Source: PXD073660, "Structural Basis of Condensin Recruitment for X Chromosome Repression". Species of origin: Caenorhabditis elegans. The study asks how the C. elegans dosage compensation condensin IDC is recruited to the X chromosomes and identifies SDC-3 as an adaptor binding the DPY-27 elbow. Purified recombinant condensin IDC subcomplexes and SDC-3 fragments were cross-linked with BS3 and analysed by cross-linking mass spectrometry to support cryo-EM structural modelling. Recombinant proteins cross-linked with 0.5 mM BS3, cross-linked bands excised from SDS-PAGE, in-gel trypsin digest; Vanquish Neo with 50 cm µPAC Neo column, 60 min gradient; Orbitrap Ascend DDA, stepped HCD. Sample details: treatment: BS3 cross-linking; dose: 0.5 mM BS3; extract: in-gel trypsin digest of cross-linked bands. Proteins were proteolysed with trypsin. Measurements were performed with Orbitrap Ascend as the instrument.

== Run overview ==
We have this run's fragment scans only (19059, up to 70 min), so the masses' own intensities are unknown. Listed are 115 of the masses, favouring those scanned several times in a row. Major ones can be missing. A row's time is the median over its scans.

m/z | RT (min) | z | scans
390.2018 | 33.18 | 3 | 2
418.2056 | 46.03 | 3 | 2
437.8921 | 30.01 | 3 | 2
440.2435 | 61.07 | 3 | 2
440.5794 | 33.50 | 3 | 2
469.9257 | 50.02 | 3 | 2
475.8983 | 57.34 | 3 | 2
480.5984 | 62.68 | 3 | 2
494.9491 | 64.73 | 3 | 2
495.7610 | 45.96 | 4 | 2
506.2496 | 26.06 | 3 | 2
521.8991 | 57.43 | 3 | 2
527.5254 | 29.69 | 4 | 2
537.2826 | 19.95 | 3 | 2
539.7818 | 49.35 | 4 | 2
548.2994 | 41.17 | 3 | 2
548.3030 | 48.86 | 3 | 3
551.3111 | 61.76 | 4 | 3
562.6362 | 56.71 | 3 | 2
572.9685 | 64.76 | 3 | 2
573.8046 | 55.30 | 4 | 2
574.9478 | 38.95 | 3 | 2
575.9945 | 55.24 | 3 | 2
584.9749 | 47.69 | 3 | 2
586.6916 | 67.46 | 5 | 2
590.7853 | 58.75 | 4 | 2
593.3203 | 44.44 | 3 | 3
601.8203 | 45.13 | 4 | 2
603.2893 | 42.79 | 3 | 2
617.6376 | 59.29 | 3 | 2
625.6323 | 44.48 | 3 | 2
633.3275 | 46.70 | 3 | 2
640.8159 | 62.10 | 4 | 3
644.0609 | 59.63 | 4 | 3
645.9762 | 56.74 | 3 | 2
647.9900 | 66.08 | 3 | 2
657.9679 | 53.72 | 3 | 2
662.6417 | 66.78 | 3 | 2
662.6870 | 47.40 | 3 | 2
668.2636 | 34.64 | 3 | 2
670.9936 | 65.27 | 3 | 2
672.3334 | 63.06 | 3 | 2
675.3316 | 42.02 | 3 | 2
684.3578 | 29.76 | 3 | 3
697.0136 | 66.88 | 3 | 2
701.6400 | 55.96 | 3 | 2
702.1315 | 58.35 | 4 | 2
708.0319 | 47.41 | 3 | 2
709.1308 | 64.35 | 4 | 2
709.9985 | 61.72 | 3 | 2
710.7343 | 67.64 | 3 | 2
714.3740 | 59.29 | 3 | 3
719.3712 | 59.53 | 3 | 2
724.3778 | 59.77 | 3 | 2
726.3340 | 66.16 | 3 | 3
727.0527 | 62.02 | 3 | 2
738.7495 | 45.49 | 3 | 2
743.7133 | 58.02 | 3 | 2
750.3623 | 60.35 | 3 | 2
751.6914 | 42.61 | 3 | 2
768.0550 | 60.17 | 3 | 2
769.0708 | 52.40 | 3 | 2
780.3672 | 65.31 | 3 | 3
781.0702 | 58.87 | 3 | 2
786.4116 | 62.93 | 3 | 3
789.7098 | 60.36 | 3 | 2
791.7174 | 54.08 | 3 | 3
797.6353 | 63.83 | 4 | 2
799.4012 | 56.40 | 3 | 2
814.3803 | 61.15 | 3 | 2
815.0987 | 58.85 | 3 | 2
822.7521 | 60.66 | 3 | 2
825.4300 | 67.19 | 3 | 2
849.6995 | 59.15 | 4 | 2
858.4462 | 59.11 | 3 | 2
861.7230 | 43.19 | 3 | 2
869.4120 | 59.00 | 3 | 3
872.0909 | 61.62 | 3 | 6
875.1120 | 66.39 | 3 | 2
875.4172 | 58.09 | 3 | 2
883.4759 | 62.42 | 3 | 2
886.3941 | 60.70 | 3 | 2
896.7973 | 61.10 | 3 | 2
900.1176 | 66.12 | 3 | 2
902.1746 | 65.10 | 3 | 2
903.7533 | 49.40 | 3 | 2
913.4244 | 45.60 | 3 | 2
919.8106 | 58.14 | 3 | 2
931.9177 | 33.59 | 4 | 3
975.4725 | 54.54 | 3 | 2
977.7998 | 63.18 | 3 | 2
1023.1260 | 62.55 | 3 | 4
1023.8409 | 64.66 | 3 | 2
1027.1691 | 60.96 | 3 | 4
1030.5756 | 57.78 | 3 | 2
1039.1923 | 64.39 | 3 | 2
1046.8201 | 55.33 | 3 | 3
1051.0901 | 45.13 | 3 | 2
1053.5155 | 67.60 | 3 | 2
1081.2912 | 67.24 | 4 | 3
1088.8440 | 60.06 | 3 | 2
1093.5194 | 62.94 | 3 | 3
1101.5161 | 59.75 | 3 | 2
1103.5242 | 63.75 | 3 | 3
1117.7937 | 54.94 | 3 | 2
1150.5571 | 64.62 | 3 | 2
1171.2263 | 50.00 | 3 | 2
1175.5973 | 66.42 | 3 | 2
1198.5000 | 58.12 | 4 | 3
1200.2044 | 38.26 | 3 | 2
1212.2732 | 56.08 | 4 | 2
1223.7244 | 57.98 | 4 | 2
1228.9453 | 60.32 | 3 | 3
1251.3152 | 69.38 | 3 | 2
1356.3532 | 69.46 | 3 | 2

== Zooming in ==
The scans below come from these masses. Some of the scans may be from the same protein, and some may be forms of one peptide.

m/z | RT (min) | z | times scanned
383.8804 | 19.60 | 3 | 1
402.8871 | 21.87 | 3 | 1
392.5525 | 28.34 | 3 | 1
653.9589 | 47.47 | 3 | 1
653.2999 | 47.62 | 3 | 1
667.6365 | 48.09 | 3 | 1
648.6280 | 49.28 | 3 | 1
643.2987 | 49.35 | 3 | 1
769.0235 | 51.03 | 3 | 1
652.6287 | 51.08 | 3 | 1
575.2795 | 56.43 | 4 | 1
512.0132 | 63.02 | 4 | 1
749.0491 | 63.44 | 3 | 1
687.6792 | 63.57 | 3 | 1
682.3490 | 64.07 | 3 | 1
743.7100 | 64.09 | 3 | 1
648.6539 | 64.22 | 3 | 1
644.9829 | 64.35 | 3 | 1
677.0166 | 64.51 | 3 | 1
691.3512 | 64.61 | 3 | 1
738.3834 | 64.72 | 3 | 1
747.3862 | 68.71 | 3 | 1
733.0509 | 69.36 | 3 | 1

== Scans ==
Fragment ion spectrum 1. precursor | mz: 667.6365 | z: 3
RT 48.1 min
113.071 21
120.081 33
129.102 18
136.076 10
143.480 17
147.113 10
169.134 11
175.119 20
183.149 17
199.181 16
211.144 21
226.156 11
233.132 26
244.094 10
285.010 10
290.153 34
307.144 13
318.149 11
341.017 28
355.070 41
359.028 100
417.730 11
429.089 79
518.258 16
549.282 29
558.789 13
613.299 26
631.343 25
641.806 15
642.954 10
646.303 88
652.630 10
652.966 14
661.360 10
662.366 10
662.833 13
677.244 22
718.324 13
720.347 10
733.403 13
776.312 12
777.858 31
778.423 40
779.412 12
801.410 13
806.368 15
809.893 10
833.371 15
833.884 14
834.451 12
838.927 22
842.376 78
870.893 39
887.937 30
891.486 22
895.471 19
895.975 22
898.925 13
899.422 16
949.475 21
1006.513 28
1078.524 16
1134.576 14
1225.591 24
Identified fragments: 147.113 is y1; 307.144 is y2; 662.366 is y5; 733.403 is y6; 834.451 is y7; 417.730 is y7++; 949.475 is y8; 1078.524 is y9; 1225.591 is y10; 613.299 is y10++; 662.833 is y11++; 720.347 is y12++; 777.858 is y13++; 842.376 is y14++; 898.925 is y15++; 318.149 is b2; 677.244 is b5; 776.312 is b6; 129.102 is y1-H2O; 833.371 is y14-H2O++; 290.153 is a2; 646.303 is prec-CH4SO+++; 120.081 is immonium F; 899.422 is y15++ isotope
Candidate peptides:
1. [+57.0215]-M[+15.9949]LEDDVFEDTANKIC[+57.0215]K: 85%

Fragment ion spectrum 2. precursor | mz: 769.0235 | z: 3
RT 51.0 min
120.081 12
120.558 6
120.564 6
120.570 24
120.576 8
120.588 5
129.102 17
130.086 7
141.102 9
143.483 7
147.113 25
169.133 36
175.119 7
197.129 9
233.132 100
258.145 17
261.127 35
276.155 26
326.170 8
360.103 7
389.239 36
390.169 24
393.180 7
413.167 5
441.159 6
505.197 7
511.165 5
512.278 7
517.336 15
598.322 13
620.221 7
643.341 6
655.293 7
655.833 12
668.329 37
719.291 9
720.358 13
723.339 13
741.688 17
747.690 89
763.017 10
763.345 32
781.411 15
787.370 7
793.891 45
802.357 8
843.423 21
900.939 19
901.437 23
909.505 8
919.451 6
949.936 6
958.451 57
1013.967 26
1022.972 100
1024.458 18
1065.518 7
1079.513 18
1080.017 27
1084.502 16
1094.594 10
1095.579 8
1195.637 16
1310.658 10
Identified fragments: 147.113 is y1; 276.155 is y2; 389.239 is y3; 517.336 is y4; 668.329 is y5; 781.411 is y6; 909.505 is y7; 512.278 is y8++; 1094.594 is y9; 1195.637 is y10; 598.322 is y10++; 1310.658 is y11; 655.833 is y11++; 720.358 is y12++; 793.891 is y13++; 843.423 is y14++; 900.939 is y15++; 958.451 is y16++; 1022.972 is y17++; 1079.513 is y18++; 261.127 is b2; 390.169 is b3; 505.197 is b4; 620.221 is b5; 719.291 is b6; 129.102 is y1-H2O; 130.086 is y1-NH3; 258.145 is y2-H2O; 949.936 is y16-NH3++; 1013.967 is y17-H2O++; 197.129 is b2-CH4SO; 326.170 is b3-CH4SO; 655.293 is b6-CH4SO; 802.357 is b7-CH4SO; 233.132 is a2; 747.690 is prec-CH4SO+++; 763.017 is prec-H2O+++; 763.345 is prec-NH3+++; 360.103 is int(EDD); 393.180 is int(KIC[+47.9847]); 120.081 is immonium F; 901.437 is y15++ isotope; 1080.017 is y18++ isotope
Candidate peptides:
1. M[+15.9949]LEDDVFEDTANKIC[+47.9847]KLEK: 90%

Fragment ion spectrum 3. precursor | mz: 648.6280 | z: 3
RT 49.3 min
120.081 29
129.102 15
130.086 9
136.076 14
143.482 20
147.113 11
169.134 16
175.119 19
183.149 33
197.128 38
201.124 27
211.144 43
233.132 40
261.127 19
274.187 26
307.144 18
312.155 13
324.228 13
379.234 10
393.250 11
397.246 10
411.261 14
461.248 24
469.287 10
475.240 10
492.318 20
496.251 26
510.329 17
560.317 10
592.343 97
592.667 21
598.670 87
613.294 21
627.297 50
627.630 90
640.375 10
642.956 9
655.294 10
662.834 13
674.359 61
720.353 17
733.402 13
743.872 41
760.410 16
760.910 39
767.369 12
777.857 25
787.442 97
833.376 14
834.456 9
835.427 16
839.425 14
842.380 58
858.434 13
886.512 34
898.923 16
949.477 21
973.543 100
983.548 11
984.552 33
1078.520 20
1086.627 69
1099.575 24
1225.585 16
Compared with scan 1, the neutral mass is about 57.03 Da lighter. The peaks in common include scan 1's y8, y9, y10, y10++, y11++, y13++, y14++ and y15++. Shifted by that mass: that scan's b2 to 261.127.
Identified fragments: 147.113 is y1; 307.144 is y2; 733.402 is y6; 834.456 is y7; 949.477 is y8; 475.240 is y8++; 1078.520 is y9; 1225.585 is y10; 613.294 is y10++; 662.834 is y11++; 777.857 is y13++; 842.380 is y14++; 898.923 is y15++; 261.127 is b2; 129.102 is y1-H2O; 130.086 is y1-NH3; 833.376 is y14-H2O++; 197.128 is b2-CH4SO; 655.294 is b6-CH4SO; 233.132 is a2; 627.297 is prec-CH4SO+++; 642.956 is prec-NH3+++; 120.081 is immonium F; 627.630 is prec-CH4SO+++ isotope
Candidate peptides:
1. M[+15.9949]LEDDVFEDTANKIC[+57.0215]K: 99%

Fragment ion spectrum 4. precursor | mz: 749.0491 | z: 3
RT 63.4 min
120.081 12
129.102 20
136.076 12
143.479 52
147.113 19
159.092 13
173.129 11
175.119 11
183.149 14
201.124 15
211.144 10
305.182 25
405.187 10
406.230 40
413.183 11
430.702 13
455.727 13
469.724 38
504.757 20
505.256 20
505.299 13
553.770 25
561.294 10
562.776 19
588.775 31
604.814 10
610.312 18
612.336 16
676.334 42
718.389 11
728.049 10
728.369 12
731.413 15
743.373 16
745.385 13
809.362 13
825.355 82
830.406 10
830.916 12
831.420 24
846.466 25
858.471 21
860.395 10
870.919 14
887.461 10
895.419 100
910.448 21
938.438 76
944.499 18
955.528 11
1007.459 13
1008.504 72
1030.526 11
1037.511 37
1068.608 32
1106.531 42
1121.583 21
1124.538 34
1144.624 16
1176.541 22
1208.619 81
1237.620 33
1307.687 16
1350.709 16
Identified fragments: 147.113 is y1; 305.182 is y3; 406.230 is y4; 505.299 is y5; 895.419 is y8; 1008.504 is y9; 504.757 is y9++; 1121.583 is y10; 561.294 is y10++; 1208.619 is y11; 604.814 is y11++; 1307.687 is y12; 825.355 is b7; 413.183 is b7++; 938.438 is b8; 469.724 is b8++; 1037.511 is b9; 1124.538 is b10; 562.776 is b10++; 1237.620 is b11; 1350.709 is b12; 870.919 is b15++; 201.124 is y2-NH3; 831.420 is y8-CH4SO; 944.499 is y9-CH4SO; 1144.624 is y11-CH4SO; 1106.531 is b10-H2O; 553.770 is b10-H2O++; 610.312 is b11-H2O++; 129.102 is a2; 910.448 is a8; 743.373 is prec-NH3+++; 136.076 is immonium Y; 505.256 is y9++ isotope
Candidate peptides:
1. GVRDYAM[+31.9898]IVSLLM[+15.9949]NEVTSAK: 85%

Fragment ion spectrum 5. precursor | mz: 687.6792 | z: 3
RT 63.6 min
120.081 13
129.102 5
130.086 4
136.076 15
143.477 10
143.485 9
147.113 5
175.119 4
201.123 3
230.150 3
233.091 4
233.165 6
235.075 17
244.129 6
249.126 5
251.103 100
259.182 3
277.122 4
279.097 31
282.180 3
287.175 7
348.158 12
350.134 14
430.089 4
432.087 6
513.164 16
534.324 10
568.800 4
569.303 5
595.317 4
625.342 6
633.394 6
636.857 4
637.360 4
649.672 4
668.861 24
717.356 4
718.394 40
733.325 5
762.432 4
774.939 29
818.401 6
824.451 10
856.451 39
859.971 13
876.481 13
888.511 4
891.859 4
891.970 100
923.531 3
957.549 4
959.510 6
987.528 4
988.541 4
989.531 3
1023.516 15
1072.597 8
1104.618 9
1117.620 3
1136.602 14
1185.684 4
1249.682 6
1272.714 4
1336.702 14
Identified fragments: 147.113 is y1; 534.324 is y5; 633.394 is y6; 762.432 is y7; 876.481 is y8; 1023.516 is y9; 1136.602 is y10; 568.800 is y10++; 1249.682 is y11; 625.342 is y11++; 1336.702 is y12; 668.861 is y12++; 718.394 is y13++; 774.939 is y14++; 856.451 is y15++; 891.970 is y16++; 279.097 is b2; 350.134 is b3; 513.164 is b4; 129.102 is y1-H2O; 130.086 is y1-NH3; 959.510 is y9-CH4SO; 1072.597 is y10-CH4SO; 1185.684 is y11-CH4SO; 1272.714 is y12-CH4SO; 636.857 is y12-CH4SO++; 824.451 is y15-CH4SO++; 859.971 is y16-CH4SO++; 251.103 is a2; 201.123 is int(SL); 235.075 is int(AM[+31.9898]); 249.126 is int(M[+31.9898]I-CO); 277.122 is int(M[+31.9898]I); 348.158 is int(AM[+31.9898]I); 136.076 is immonium Y; 569.303 is y10++ isotope; 637.360 is y12-CH4SO++ isotope
Candidate peptides:
1. DYAM[+31.9898]IVSLLM[+15.9949]NEVTSAKK: 90%

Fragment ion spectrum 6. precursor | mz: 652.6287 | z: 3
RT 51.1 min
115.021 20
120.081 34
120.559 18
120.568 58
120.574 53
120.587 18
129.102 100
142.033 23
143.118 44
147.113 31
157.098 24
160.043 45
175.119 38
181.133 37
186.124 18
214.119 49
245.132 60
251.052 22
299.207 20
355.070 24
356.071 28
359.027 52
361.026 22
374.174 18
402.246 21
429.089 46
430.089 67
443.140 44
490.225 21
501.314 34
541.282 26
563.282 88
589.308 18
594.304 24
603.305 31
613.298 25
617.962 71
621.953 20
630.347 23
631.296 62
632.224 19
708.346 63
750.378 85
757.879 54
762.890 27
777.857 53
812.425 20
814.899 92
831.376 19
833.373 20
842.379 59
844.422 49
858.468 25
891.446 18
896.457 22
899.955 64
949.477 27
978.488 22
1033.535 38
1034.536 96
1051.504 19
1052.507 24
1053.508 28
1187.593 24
Identified fragments: 147.113 is y1; 949.477 is y8; 613.298 is y10++; 777.857 is y13++; 842.379 is y14++; 160.043 is b1; 632.224 is b5; 129.102 is y1-H2O; 833.373 is y14-H2O++; 245.132 is a2; 374.174 is a3; 120.081 is immonium F
Candidate peptides:
1. [+27.9949]-MLEDDVFEDTANKIC[+57.0215]K: 40%

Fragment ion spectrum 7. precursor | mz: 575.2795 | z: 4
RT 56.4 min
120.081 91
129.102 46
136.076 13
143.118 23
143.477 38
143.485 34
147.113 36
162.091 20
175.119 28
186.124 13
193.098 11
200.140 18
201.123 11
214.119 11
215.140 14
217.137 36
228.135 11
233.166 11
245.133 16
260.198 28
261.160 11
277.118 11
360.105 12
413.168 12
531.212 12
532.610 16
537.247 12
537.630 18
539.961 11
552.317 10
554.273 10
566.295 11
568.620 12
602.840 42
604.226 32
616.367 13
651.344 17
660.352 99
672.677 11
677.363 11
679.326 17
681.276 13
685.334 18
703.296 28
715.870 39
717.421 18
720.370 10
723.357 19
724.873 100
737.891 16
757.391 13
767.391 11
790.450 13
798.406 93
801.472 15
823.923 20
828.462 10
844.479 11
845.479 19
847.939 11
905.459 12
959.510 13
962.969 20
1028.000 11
Identified fragments: 147.113 is y1; 677.363 is y5; 790.450 is y6; 552.317 is y9++; 602.840 is y10++; 660.352 is y11++; 724.873 is y12++; 798.406 is y13++; 532.610 is y13+++; 847.939 is y14++; 905.459 is y15++; 962.969 is y16++; 685.334 is y17+++; 245.133 is b2; 604.226 is b5; 703.296 is b6; 129.102 is y1-H2O; 651.344 is y11-H2O++; 715.870 is y12-H2O++; 217.137 is a2; 277.118 is int(FE); 360.105 is int(EDD); 120.081 is immonium F
Candidate peptides:
1. MLEDDVFEDTANKIC[+57.0215]KLEK: 99%

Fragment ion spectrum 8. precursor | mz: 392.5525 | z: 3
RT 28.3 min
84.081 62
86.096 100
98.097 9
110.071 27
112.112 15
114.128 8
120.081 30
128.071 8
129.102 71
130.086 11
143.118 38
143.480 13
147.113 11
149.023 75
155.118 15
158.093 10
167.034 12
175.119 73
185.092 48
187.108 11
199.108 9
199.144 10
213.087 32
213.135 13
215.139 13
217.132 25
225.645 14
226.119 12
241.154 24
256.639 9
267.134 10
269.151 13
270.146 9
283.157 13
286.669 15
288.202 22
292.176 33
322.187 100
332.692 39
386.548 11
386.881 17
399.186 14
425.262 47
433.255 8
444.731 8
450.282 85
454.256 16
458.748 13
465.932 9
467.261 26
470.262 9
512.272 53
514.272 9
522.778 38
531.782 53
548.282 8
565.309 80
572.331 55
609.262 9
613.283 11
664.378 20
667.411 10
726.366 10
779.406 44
Identified fragments: 175.119 is y1; 322.187 is y2; 450.282 is y3; 225.645 is y3++; 565.309 is y4; 283.157 is y4++; 664.378 is y5; 332.692 is y5++; 779.406 is y6; 454.256 is y7++; 269.151 is b2; 512.272 is b4; 256.639 is b4++; 726.366 is b6; 158.093 is y1-NH3; 433.255 is y3-NH3; 217.132 is y3-NH3++; 548.282 is y4-NH3; 112.112 is a1; 241.154 is a2; 386.548 is prec-H2O+++; 386.881 is prec-NH3+++; 84.081 is immonium K-NH3; 86.096 is immonium L/I; 120.081 is immonium F
Candidate peptides:
1. [+26.0157]-LEKDVDKFR: 60%

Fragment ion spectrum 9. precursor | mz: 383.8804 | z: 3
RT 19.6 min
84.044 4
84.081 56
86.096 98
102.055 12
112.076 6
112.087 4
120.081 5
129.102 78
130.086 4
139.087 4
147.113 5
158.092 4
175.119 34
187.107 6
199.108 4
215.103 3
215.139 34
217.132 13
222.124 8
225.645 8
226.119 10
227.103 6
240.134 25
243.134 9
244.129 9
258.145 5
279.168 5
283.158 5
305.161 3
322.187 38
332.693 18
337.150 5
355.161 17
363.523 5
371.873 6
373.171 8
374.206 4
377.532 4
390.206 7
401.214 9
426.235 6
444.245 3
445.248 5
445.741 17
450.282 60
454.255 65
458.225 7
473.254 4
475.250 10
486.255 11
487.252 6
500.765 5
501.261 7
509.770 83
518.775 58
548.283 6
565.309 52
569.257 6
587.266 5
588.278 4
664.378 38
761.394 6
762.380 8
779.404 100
Identified fragments: 175.119 is y1; 322.187 is y2; 450.282 is y3; 225.645 is y3++; 565.309 is y4; 283.158 is y4++; 664.378 is y5; 332.693 is y5++; 779.404 is y6; 390.206 is y6++; 454.255 is y7++; 518.775 is y8++; 243.134 is b2; 486.255 is b4; 158.092 is y1-NH3; 305.161 is y2-NH3; 217.132 is y3-NH3++; 548.283 is y4-NH3; 761.394 is y6-H2O; 762.380 is y6-NH3; 445.248 is y7-H2O++; 445.741 is y7-NH3++; 509.770 is y8-H2O++; 215.139 is a2; 187.107 is int(DV-CO); 215.103 is int(DV); 240.134 is int(EK-H2O); 244.129 is int(KD); 258.145 is int(EK); 355.161 is int(EKD-H2O); 373.171 is int(EKD); 458.225 is int(KDVD); 84.044 is immonium E-H2O; 84.081 is immonium K-NH3; 86.096 is immonium L/I; 102.055 is immonium E; 112.087 is immonium R-NH3; 120.081 is immonium F
Candidate peptides:
1. LEKDVDKFR: 99%

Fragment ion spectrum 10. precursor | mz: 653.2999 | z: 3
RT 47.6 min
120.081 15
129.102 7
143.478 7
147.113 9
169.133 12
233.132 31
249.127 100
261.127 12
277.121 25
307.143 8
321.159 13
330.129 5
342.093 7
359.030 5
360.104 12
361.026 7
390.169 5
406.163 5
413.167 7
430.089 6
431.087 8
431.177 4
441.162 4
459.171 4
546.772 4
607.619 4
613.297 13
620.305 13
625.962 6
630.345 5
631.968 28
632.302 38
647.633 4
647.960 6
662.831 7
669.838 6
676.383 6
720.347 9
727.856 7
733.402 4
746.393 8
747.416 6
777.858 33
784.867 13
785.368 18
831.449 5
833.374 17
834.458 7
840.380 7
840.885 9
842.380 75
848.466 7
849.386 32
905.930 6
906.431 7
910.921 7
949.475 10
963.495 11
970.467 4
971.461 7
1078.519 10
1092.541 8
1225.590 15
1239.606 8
Against scan 3, this peptide measures about 14.02 Da heavier. The peaks in common include that scan's b2 and y1. Shifted by that mass: that scan's y2 to 321.159, y6 to 747.416, y7 to 848.466, y8 to 963.495, y9 to 1092.541.
Identified fragments: 147.113 is y1; 321.159 is y2; 676.383 is y5; 747.416 is y6; 848.466 is y7; 963.495 is y8; 1092.541 is y9; 546.772 is y9++; 1239.606 is y10; 620.305 is y10++; 669.838 is y11++; 784.867 is y13++; 849.386 is y14++; 905.930 is y15++; 261.127 is b2; 390.169 is b3; 129.102 is y1-H2O; 840.380 is y14-H2O++; 233.132 is a2; 631.968 is prec-CH4SO+++; 330.129 is int(DDV); 342.093 is int(EDD-H2O); 360.104 is int(EDD); 459.171 is int(EDDV); 120.081 is immonium F; 632.302 is prec-CH4SO+++ isotope; 785.368 is y13++ isotope; 840.885 is y14-H2O++ isotope; 906.431 is y15++ isotope
Candidate peptides:
1. M[+15.9949]LEDDVFEDTANKIC[+71.0371]K: 90%

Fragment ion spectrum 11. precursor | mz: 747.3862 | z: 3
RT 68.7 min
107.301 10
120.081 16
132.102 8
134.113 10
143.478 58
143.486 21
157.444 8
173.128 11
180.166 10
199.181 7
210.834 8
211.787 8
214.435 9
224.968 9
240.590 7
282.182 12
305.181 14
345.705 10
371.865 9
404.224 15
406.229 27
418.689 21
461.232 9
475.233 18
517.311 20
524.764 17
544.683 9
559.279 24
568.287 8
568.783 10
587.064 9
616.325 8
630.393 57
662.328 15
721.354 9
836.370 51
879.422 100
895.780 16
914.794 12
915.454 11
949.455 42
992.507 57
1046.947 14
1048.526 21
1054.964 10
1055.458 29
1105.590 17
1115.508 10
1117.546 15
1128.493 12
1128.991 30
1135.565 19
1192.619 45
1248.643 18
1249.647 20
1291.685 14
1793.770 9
Identified fragments: no ion series assigned
Candidate peptides: none found

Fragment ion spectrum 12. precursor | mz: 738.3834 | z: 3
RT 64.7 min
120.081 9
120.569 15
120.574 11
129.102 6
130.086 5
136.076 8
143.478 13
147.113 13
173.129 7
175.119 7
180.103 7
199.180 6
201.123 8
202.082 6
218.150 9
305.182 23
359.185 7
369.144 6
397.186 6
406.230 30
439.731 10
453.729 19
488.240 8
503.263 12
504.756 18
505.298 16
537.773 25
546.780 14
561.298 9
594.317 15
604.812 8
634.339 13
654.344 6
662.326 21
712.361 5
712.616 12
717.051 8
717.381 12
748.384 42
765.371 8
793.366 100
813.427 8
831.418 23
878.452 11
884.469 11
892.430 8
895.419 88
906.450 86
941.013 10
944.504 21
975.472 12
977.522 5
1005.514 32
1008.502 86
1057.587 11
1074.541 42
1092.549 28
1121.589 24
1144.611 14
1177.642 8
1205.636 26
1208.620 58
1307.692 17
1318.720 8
Against scan 4, the neutral mass is about 32.00 Da lighter. The peaks in common include that scan's y8, y9, y9++, y10, y10++, y11, y11++ and y12. Shifted by that mass, divided by the ion's charge: scan 4's b7 to 793.366, b7++ to 397.186, b8 to 906.450, b8++ to 453.729, b9 to 1005.514.
Identified fragments: 147.113 is y1; 218.150 is y2; 305.182 is y3; 406.230 is y4; 505.298 is y5; 634.339 is y6; 748.384 is y7; 895.419 is y8; 1008.502 is y9; 504.756 is y9++; 1121.589 is y10; 561.298 is y10++; 1208.620 is y11; 604.812 is y11++; 1307.692 is y12; 654.344 is y12++; 662.326 is b6; 793.366 is b7; 397.186 is b7++; 906.450 is b8; 453.729 is b8++; 1005.514 is b9; 503.263 is b9++; 1092.549 is b10; 546.780 is b10++; 1205.636 is b11; 1318.720 is b12; 130.086 is y1-NH3; 201.123 is y2-NH3; 831.418 is y8-CH4SO; 944.504 is y9-CH4SO; 1057.587 is y10-CH4SO; 1074.541 is b10-H2O; 537.773 is b10-H2O++; 594.317 is b11-H2O++; 129.102 is a2; 765.371 is a7; 878.452 is a8; 977.522 is a9; 1177.642 is a11; 717.051 is prec-CH4SO+++; 136.076 is immonium Y; 717.381 is prec-CH4SO+++ isotope
Candidate peptides:
1. GVRDYAMIVSLLM[+15.9949]NEVTSAK: 99%

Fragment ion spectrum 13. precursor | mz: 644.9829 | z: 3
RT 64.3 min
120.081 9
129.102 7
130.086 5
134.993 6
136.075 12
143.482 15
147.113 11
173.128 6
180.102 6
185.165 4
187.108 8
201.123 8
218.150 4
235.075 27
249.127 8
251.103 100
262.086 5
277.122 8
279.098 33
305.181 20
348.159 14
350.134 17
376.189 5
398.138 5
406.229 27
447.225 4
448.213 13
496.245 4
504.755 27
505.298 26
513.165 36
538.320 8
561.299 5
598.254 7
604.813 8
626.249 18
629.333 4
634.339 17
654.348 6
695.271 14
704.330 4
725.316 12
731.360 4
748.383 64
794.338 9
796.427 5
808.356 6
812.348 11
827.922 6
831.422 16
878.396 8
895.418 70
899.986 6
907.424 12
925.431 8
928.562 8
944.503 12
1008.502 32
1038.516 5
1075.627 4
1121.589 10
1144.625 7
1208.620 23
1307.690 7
Against scan 5, the neutral mass is about 128.09 Da lighter. The peaks in common include scan 5's b2, b3, b4 and y1. Moved by the same mass: scan 5's y5 to 406.229 (y4 here), y6 to 505.298 (y5 here), y7 to 634.339 (y6 here), y8 to 748.383 (y7 here), y9 to 895.418 (y8 here).
Identified fragments: 147.113 is y1; 218.150 is y2; 305.181 is y3; 406.229 is y4; 505.298 is y5; 634.339 is y6; 748.383 is y7; 895.418 is y8; 448.213 is y8++; 1008.502 is y9; 504.755 is y9++; 1121.589 is y10; 561.299 is y10++; 1208.620 is y11; 604.813 is y11++; 1307.690 is y12; 654.348 is y12++; 827.922 is y15++; 279.098 is b2; 350.134 is b3; 513.165 is b4; 626.249 is b5; 725.316 is b6; 812.348 is b7; 925.431 is b8; 1038.516 is b9; 129.102 is y1-H2O; 130.086 is y1-NH3; 201.123 is y2-NH3; 731.360 is y7-NH3; 831.422 is y8-CH4SO; 878.396 is y8-NH3; 944.503 is y9-CH4SO; 496.245 is y9-NH3++; 1144.625 is y11-CH4SO; 794.338 is b7-H2O; 907.424 is b8-H2O; 251.103 is a2; 598.254 is a5; 187.108 is int(VS); 235.075 is int(AM[+31.9898]); 249.127 is int(M[+31.9898]I-CO); 262.086 is int(M[+15.9949]N); 277.122 is int(M[+31.9898]I); 348.159 is int(AM[+31.9898]I); 376.189 is int(M[+31.9898]IV); 398.138 is int(YAM[+31.9898]); 447.225 is int(AM[+31.9898]IV); 136.075 is immonium Y
Candidate peptides:
1. DYAM[+31.9898]IVSLLM[+15.9949]NEVTSAK: 90%

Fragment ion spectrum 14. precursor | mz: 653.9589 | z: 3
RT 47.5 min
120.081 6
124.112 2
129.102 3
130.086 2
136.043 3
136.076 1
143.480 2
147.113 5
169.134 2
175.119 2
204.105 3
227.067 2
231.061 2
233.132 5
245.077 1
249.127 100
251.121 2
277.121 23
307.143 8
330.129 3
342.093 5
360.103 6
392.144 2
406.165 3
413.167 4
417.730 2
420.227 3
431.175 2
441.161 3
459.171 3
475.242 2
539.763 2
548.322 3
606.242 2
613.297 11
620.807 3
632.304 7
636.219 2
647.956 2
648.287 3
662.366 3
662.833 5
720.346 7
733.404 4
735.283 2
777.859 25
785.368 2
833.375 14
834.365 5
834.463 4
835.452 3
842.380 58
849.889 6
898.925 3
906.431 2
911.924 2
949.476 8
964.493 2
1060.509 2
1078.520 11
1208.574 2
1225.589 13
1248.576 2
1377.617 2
Relative to scan 3, the neutral mass is about 15.99 Da heavier. Shared peaks include scan 3's y8++, y9, y10, y10++, y11++, y13++, y14++ and y15++. Moved by the same mass: scan 3's b2 to 277.121.
Identified fragments: 147.113 is y1; 307.143 is y2; 420.227 is y3; 548.322 is y4; 662.366 is y5; 733.404 is y6; 417.730 is y7++; 949.476 is y8; 475.242 is y8++; 1078.520 is y9; 539.763 is y9++; 1225.589 is y10; 613.297 is y10++; 662.833 is y11++; 720.346 is y12++; 777.859 is y13++; 842.380 is y14++; 898.925 is y15++; 277.121 is b2; 406.165 is b3; 636.219 is b5; 735.283 is b6; 129.102 is y1-H2O; 130.086 is y1-NH3; 1060.509 is y9-H2O; 833.375 is y14-H2O++; 136.043 is a1; 249.127 is a2; 647.956 is prec-H2O+++; 648.287 is prec-NH3+++; 227.067 is int(ED-H2O); 231.061 is int(DD); 245.077 is int(ED); 330.129 is int(DDV); 342.093 is int(EDD-H2O); 360.103 is int(EDD); 392.144 is int(FED); 459.171 is int(EDDV); 120.081 is immonium F
Candidate peptides:
1. M[+31.9898]LEDDVFEDTANKIC[+57.0215]K: 90%

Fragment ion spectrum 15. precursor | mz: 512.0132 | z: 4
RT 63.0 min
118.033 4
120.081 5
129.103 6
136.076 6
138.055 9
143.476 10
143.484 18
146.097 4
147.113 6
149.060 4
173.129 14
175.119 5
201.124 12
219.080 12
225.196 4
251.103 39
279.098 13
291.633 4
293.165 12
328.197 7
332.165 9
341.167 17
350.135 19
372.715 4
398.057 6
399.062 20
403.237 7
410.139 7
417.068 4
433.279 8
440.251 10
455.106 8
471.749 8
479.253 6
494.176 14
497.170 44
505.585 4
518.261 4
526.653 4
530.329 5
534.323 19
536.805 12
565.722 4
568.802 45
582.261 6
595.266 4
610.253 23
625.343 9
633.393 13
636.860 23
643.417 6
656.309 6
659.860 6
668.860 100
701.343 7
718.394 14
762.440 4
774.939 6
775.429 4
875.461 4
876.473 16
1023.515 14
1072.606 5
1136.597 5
Relative to scan 5, this peptide measures about 15.99 Da lighter. The peaks in common include scan 5's y8, y9, y10, y10++, y11++, y12++, y13++ and y14++. Moved by the same mass: that scan's b4 to 497.170.
Identified fragments: 147.113 is y1; 433.279 is y4; 534.323 is y5; 633.393 is y6; 762.440 is y7; 876.473 is y8; 1023.515 is y9; 1136.597 is y10; 568.802 is y10++; 625.343 is y11++; 668.860 is y12++; 718.394 is y13++; 774.939 is y14++; 279.098 is b2; 350.135 is b3; 497.170 is b4; 610.253 is b5; 129.103 is y1-H2O; 372.715 is y7-H2O++; 1072.606 is y10-CH4SO; 536.805 is y10-CH4SO++; 636.860 is y12-CH4SO++; 659.860 is y12-H2O++; 875.461 is y16-NH3++; 251.103 is a2; 582.261 is a5; 173.129 is int(SL-CO); 201.124 is int(SL); 219.080 is int(AM[+15.9949]); 332.165 is int(AM[+15.9949]I); 136.076 is immonium Y
Candidate peptides:
1. DYAM[+15.9949]IVSLLM[+15.9949]NEVTSAKK: 99%

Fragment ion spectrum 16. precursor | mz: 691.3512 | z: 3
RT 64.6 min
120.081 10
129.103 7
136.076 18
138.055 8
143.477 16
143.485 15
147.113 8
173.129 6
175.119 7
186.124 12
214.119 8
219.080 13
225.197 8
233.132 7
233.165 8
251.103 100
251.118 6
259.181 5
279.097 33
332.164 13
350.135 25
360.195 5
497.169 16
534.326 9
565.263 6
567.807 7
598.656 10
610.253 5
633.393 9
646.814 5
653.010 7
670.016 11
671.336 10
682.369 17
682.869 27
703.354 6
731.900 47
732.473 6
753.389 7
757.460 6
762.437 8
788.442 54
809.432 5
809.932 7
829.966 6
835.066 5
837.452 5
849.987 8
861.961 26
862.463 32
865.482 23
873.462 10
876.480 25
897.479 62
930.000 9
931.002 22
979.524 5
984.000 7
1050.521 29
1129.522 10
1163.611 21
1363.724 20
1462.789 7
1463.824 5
Identified fragments: no ion series assigned
Candidate peptides: no peptide assigned

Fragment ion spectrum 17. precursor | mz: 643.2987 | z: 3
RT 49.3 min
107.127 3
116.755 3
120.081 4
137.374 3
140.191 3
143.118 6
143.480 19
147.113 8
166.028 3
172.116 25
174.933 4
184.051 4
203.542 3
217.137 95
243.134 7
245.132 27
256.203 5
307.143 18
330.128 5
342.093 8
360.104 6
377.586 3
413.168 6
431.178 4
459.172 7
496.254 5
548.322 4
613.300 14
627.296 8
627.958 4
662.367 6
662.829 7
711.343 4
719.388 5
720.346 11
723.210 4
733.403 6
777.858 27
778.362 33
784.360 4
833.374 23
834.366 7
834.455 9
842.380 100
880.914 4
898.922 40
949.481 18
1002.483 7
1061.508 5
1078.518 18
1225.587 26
Against scan 3, the neutral mass is about 15.99 Da lighter. Recurring here: that scan's y8, y9, y10, y10++, y11++, y13++, y14++ and y15++. Moved by the same mass: that scan's b2 to 245.132.
Identified fragments: 147.113 is y1; 307.143 is y2; 548.322 is y4; 662.367 is y5; 733.403 is y6; 834.455 is y7; 949.481 is y8; 1078.518 is y9; 1225.587 is y10; 613.300 is y10++; 662.829 is y11++; 720.346 is y12++; 777.858 is y13++; 842.380 is y14++; 898.922 is y15++; 245.132 is b2; 711.343 is y12-H2O++; 833.374 is y14-H2O++; 217.137 is a2; 243.134 is int(LE); 330.128 is int(DDV); 342.093 is int(EDD-H2O); 360.104 is int(EDD); 459.172 is int(EDDV); 120.081 is immonium F; 778.362 is y13++ isotope
Candidate peptides:
1. MLEDDVFEDTANKIC[+57.0215]K: 99%

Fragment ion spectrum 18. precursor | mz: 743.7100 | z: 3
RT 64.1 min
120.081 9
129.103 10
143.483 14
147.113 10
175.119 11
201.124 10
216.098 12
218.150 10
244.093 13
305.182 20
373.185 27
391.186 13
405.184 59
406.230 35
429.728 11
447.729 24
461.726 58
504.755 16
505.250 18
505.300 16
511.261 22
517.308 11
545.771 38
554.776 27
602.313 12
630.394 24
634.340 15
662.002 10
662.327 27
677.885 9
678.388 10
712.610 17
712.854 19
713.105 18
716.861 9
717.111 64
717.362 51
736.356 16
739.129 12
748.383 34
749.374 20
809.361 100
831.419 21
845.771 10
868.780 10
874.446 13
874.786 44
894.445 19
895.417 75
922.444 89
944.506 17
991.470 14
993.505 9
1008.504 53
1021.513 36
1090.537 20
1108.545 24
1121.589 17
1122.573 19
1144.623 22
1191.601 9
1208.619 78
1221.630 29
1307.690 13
Against scan 12, the neutral mass is about 15.98 Da heavier. Recurring here: that scan's y6, y7, y8, y9, y9++, y10, y11 and y12. Shifted by that mass, divided by the ion's charge: scan 12's b7 to 809.361, b7++ to 405.184, b8 to 922.444, b8++ to 461.726, b9 to 1021.513.
Identified fragments: 147.113 is y1; 218.150 is y2; 305.182 is y3; 406.230 is y4; 505.300 is y5; 634.340 is y6; 748.383 is y7; 895.417 is y8; 1008.504 is y9; 504.755 is y9++; 1121.589 is y10; 1208.619 is y11; 1307.690 is y12; 662.327 is b6; 809.361 is b7; 405.184 is b7++; 922.444 is b8; 461.726 is b8++; 1021.513 is b9; 511.261 is b9++; 1108.545 is b10; 554.776 is b10++; 1221.630 is b11; 201.124 is y2-NH3; 831.419 is y8-CH4SO; 944.506 is y9-CH4SO; 991.470 is y9-NH3; 1144.623 is y11-CH4SO; 1191.601 is y11-NH3; 1090.537 is b10-H2O; 545.771 is b10-H2O++; 602.313 is b11-H2O++; 129.103 is a2; 894.445 is a8; 216.098 is int(NE-CO); 244.093 is int(NE)
Candidate peptides:
1. GVRDYAM[+15.9949]IVSLLM[+15.9949]NEVTSAK: 99%

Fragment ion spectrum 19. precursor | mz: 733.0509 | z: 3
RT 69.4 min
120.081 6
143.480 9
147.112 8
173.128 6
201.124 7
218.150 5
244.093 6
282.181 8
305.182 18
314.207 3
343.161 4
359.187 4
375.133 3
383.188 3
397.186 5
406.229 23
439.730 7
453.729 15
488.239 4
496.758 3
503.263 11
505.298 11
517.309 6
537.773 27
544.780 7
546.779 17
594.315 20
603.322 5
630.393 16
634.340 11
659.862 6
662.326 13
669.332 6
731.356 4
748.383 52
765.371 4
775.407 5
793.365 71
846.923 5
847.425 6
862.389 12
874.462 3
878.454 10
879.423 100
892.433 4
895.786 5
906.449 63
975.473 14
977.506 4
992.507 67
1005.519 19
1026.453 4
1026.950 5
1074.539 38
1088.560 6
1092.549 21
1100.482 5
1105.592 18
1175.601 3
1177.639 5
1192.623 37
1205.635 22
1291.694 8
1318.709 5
Compared with scan 12, this peptide measures about 16.00 Da lighter. Recurring here: scan 12's b12, y1, y2, y3, y4, y5, y6 and y7. Shifted by that mass, divided by the ion's charge: that scan's y8 to 879.423, y9 to 992.507, y9++ to 496.758, y10 to 1105.592, y11 to 1192.623.
Identified fragments: 147.112 is y1; 218.150 is y2; 305.182 is y3; 406.229 is y4; 505.298 is y5; 634.340 is y6; 748.383 is y7; 879.423 is y8; 992.507 is y9; 496.758 is y9++; 1105.592 is y10; 1192.623 is y11; 1291.694 is y12; 662.326 is b6; 793.365 is b7; 397.186 is b7++; 906.449 is b8; 453.729 is b8++; 1005.519 is b9; 503.263 is b9++; 1092.549 is b10; 546.779 is b10++; 1205.635 is b11; 603.322 is b11++; 1318.709 is b12; 659.862 is b12++; 846.923 is b15++; 201.124 is y2-NH3; 731.356 is y7-NH3; 862.389 is y8-NH3; 975.473 is y9-NH3; 488.239 is y9-NH3++; 1088.560 is y10-NH3; 544.780 is y10-NH3++; 1175.601 is y11-NH3; 1074.539 is b10-H2O; 537.773 is b10-H2O++; 594.315 is b11-H2O++; 765.371 is a7; 878.454 is a8; 1177.639 is a11; 244.093 is int(NE); 314.207 is int(SLL); 343.161 is int(NEV); 375.133 is int(MNE); 847.425 is b15++ isotope
Candidate peptides:
1. GVRDYAMIVSLLMNEVTSAK: 99%

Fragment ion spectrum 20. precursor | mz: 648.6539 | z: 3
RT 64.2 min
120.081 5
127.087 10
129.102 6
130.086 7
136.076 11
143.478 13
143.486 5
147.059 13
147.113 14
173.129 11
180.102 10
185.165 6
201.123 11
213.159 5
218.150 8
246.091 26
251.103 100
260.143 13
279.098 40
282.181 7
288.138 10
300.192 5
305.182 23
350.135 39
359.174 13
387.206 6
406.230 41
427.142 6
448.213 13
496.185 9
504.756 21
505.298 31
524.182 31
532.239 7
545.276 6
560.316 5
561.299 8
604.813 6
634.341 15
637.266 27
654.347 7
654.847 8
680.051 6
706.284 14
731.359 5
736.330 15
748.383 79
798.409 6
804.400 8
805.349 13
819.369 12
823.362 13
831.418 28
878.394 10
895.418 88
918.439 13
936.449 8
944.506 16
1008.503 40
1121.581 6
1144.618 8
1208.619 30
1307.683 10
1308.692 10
Identified fragments: no ion series assigned
Candidate peptides: no reliable match

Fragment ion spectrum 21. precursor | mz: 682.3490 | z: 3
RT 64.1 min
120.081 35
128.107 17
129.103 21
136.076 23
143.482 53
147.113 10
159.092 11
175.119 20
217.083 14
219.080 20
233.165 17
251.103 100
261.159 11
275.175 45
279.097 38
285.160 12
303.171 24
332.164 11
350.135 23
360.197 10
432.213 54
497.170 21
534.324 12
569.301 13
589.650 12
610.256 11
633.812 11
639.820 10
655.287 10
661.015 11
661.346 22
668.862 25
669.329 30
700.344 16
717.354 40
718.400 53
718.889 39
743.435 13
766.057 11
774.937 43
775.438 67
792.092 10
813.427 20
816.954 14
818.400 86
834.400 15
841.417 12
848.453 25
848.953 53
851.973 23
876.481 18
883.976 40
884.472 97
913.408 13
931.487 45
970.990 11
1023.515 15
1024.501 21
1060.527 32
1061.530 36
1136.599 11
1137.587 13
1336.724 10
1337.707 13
The same neutral mass as scan 15, at another charge. Recurring here: scan 15's y1, y5, y8, y9, y10, y12++, y13++ and y14++.
Identified fragments: 147.113 is y1; 534.324 is y5; 876.481 is y8; 1023.515 is y9; 1136.599 is y10; 1336.724 is y12; 668.862 is y12++; 718.400 is y13++; 774.937 is y14++; 848.453 is y15++; 883.976 is y16++; 589.650 is y16+++; 279.097 is b2; 350.135 is b3; 497.170 is b4; 610.256 is b5; 129.103 is y1-H2O; 851.973 is y16-CH4SO++; 251.103 is a2; 661.015 is prec-CH4SO+++; 332.164 is int(AM[+15.9949]I); 360.197 is int(M[+15.9949]IV); 136.076 is immonium Y; 661.346 is prec-CH4SO+++ isotope; 775.438 is y14++ isotope
Candidate peptides:
1. DYAM[+15.9949]IVSLLM[+15.9949]NEVTSAKK: 99%

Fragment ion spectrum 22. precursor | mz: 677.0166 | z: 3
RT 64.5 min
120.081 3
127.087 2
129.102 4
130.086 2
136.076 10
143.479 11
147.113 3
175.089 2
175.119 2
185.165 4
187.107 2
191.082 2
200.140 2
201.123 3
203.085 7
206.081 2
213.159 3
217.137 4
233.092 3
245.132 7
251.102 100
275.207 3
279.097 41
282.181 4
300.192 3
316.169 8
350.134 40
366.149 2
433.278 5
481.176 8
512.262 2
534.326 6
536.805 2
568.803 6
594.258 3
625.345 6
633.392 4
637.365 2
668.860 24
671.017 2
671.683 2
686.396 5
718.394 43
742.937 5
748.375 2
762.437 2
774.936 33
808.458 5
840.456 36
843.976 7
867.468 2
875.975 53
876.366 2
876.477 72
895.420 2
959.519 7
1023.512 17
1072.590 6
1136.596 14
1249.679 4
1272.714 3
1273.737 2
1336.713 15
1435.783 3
Against scan 15, this peptide measures about 16.00 Da lighter. Shared peaks include scan 15's y8, y9, y10, y10++, y11++, y12++, y13++ and y14++. Moved by the same mass: scan 15's b4 to 481.176, b5 to 594.258.
Identified fragments: 147.113 is y1; 275.207 is y2; 433.278 is y4; 534.326 is y5; 633.392 is y6; 762.437 is y7; 876.477 is y8; 1023.512 is y9; 512.262 is y9++; 1136.596 is y10; 568.803 is y10++; 1249.679 is y11; 625.345 is y11++; 1336.713 is y12; 668.860 is y12++; 1435.783 is y13; 718.394 is y13++; 774.936 is y14++; 840.456 is y15++; 875.975 is y16++; 279.097 is b2; 350.134 is b3; 481.176 is b4; 594.258 is b5; 129.102 is y1-H2O; 130.086 is y1-NH3; 959.519 is y9-CH4SO; 536.805 is y10-CH4SO++; 1272.714 is y12-CH4SO; 686.396 is y13-CH4SO++; 742.937 is y14-CH4SO++; 808.458 is y15-CH4SO++; 843.976 is y16-CH4SO++; 867.468 is y16-NH3++; 251.102 is a2; 671.017 is prec-H2O+++; 175.089 is int(AM-CO); 185.165 is int(IV-CO); 187.107 is int(VS); 200.140 is int(AK); 201.123 is int(SL); 203.085 is int(AM); 213.159 is int(IV); 217.137 is int(MI-CO); 245.132 is int(MI); 282.181 is int(IVS-H2O); 300.192 is int(IVS); 316.169 is int(AMI); 366.149 is int(YAM); 136.076 is immonium Y
Candidate peptides:
1. DYAMIVSLLM[+15.9949]NEVTSAKK: 99%

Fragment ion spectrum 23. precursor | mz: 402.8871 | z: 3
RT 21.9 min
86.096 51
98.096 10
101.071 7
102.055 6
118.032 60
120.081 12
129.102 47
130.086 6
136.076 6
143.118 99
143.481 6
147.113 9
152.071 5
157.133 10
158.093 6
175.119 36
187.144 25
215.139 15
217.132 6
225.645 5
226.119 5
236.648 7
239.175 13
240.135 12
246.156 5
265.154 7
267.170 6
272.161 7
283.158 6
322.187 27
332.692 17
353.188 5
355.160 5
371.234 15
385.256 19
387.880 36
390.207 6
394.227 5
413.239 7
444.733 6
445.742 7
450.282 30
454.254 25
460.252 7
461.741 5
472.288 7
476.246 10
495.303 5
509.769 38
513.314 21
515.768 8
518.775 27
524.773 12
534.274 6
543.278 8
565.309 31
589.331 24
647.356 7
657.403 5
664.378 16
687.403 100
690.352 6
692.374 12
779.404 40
Relative to scan 9, the neutral mass is about 57.02 Da heavier. The peaks in common include scan 9's y4, y4++, y5, y5++, y6, y6++, y7++ and y8++. Moved by the same mass: that scan's b4 to 543.278.
Identified fragments: 175.119 is y1; 322.187 is y2; 450.282 is y3; 225.645 is y3++; 565.309 is y4; 283.158 is y4++; 664.378 is y5; 332.692 is y5++; 779.404 is y6; 390.207 is y6++; 454.254 is y7++; 518.775 is y8++; 543.278 is b4; 158.093 is y1-NH3; 217.132 is y3-NH3++; 647.356 is y5-NH3; 445.742 is y7-NH3++; 509.769 is y8-H2O++; 143.118 is a1; 272.161 is a2; 86.096 is immonium L/I; 102.055 is immonium E; 120.081 is immonium F
Candidate peptides:
1. [+57.0215]-LEKDVDKFR: 90%

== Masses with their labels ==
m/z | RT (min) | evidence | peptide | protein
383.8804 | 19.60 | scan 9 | LEKDVDKFR | dpy-27
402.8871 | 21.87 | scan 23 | [+57.0215]-LEKDVDKFR | dpy-27
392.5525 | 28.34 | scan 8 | [+26.0157]-LEKDVDKFR (uncertain) | dpy-27, if the peptide is right
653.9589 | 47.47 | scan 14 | M[+31.9898]LEDDVFEDTANKIC[+57.0215]K | dpy-27
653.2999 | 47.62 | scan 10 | M[+15.9949]LEDDVFEDTANKIC[+71.0371]K | dpy-27
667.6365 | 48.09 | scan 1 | [+57.0215]-M[+15.9949]LEDDVFEDTANKIC[+57.0215]K | dpy-27
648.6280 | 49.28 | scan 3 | M[+15.9949]LEDDVFEDTANKIC[+57.0215]K | dpy-27
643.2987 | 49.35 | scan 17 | MLEDDVFEDTANKIC[+57.0215]K | dpy-27
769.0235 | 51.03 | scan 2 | M[+15.9949]LEDDVFEDTANKIC[+47.9847]KLEK | dpy-27
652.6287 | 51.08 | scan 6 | [+27.9949]-MLEDDVFEDTANKIC[+57.0215]K (only a guess) | dpy-27, if the peptide is right
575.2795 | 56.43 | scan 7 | MLEDDVFEDTANKIC[+57.0215]KLEK | dpy-27
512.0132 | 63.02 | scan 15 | DYAM[+15.9949]IVSLLM[+15.9949]NEVTSAKK | dpy-27
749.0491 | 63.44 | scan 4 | GVRDYAM[+31.9898]IVSLLM[+15.9949]NEVTSAK | dpy-27
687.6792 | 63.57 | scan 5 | DYAM[+31.9898]IVSLLM[+15.9949]NEVTSAKK | dpy-27
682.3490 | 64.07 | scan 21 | DYAM[+15.9949]IVSLLM[+15.9949]NEVTSAKK | dpy-27
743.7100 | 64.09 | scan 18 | GVRDYAM[+15.9949]IVSLLM[+15.9949]NEVTSAK | dpy-27
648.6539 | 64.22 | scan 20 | unlabelled | -
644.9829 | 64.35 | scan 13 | DYAM[+31.9898]IVSLLM[+15.9949]NEVTSAK | dpy-27
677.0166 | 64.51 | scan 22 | DYAMIVSLLM[+15.9949]NEVTSAKK | dpy-27
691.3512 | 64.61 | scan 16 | unlabelled | -
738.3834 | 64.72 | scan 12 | GVRDYAMIVSLLM[+15.9949]NEVTSAK | dpy-27
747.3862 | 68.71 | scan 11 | unlabelled | -
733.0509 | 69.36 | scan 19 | GVRDYAMIVSLLMNEVTSAK | dpy-27

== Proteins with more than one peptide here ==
- Scans 1, 2, 3, 4, 5, 7, 9, 10, 12, 13, 14, 15, 17, 18, 19, 21, 22 and 23: 6 peptides of Chromosome condensation protein dpy-27 (dpy-27, P48996). These scans cover residues 1112-1136 and 1143-1163 of its 1469 residues. Scans 6 and 8 may belong here too.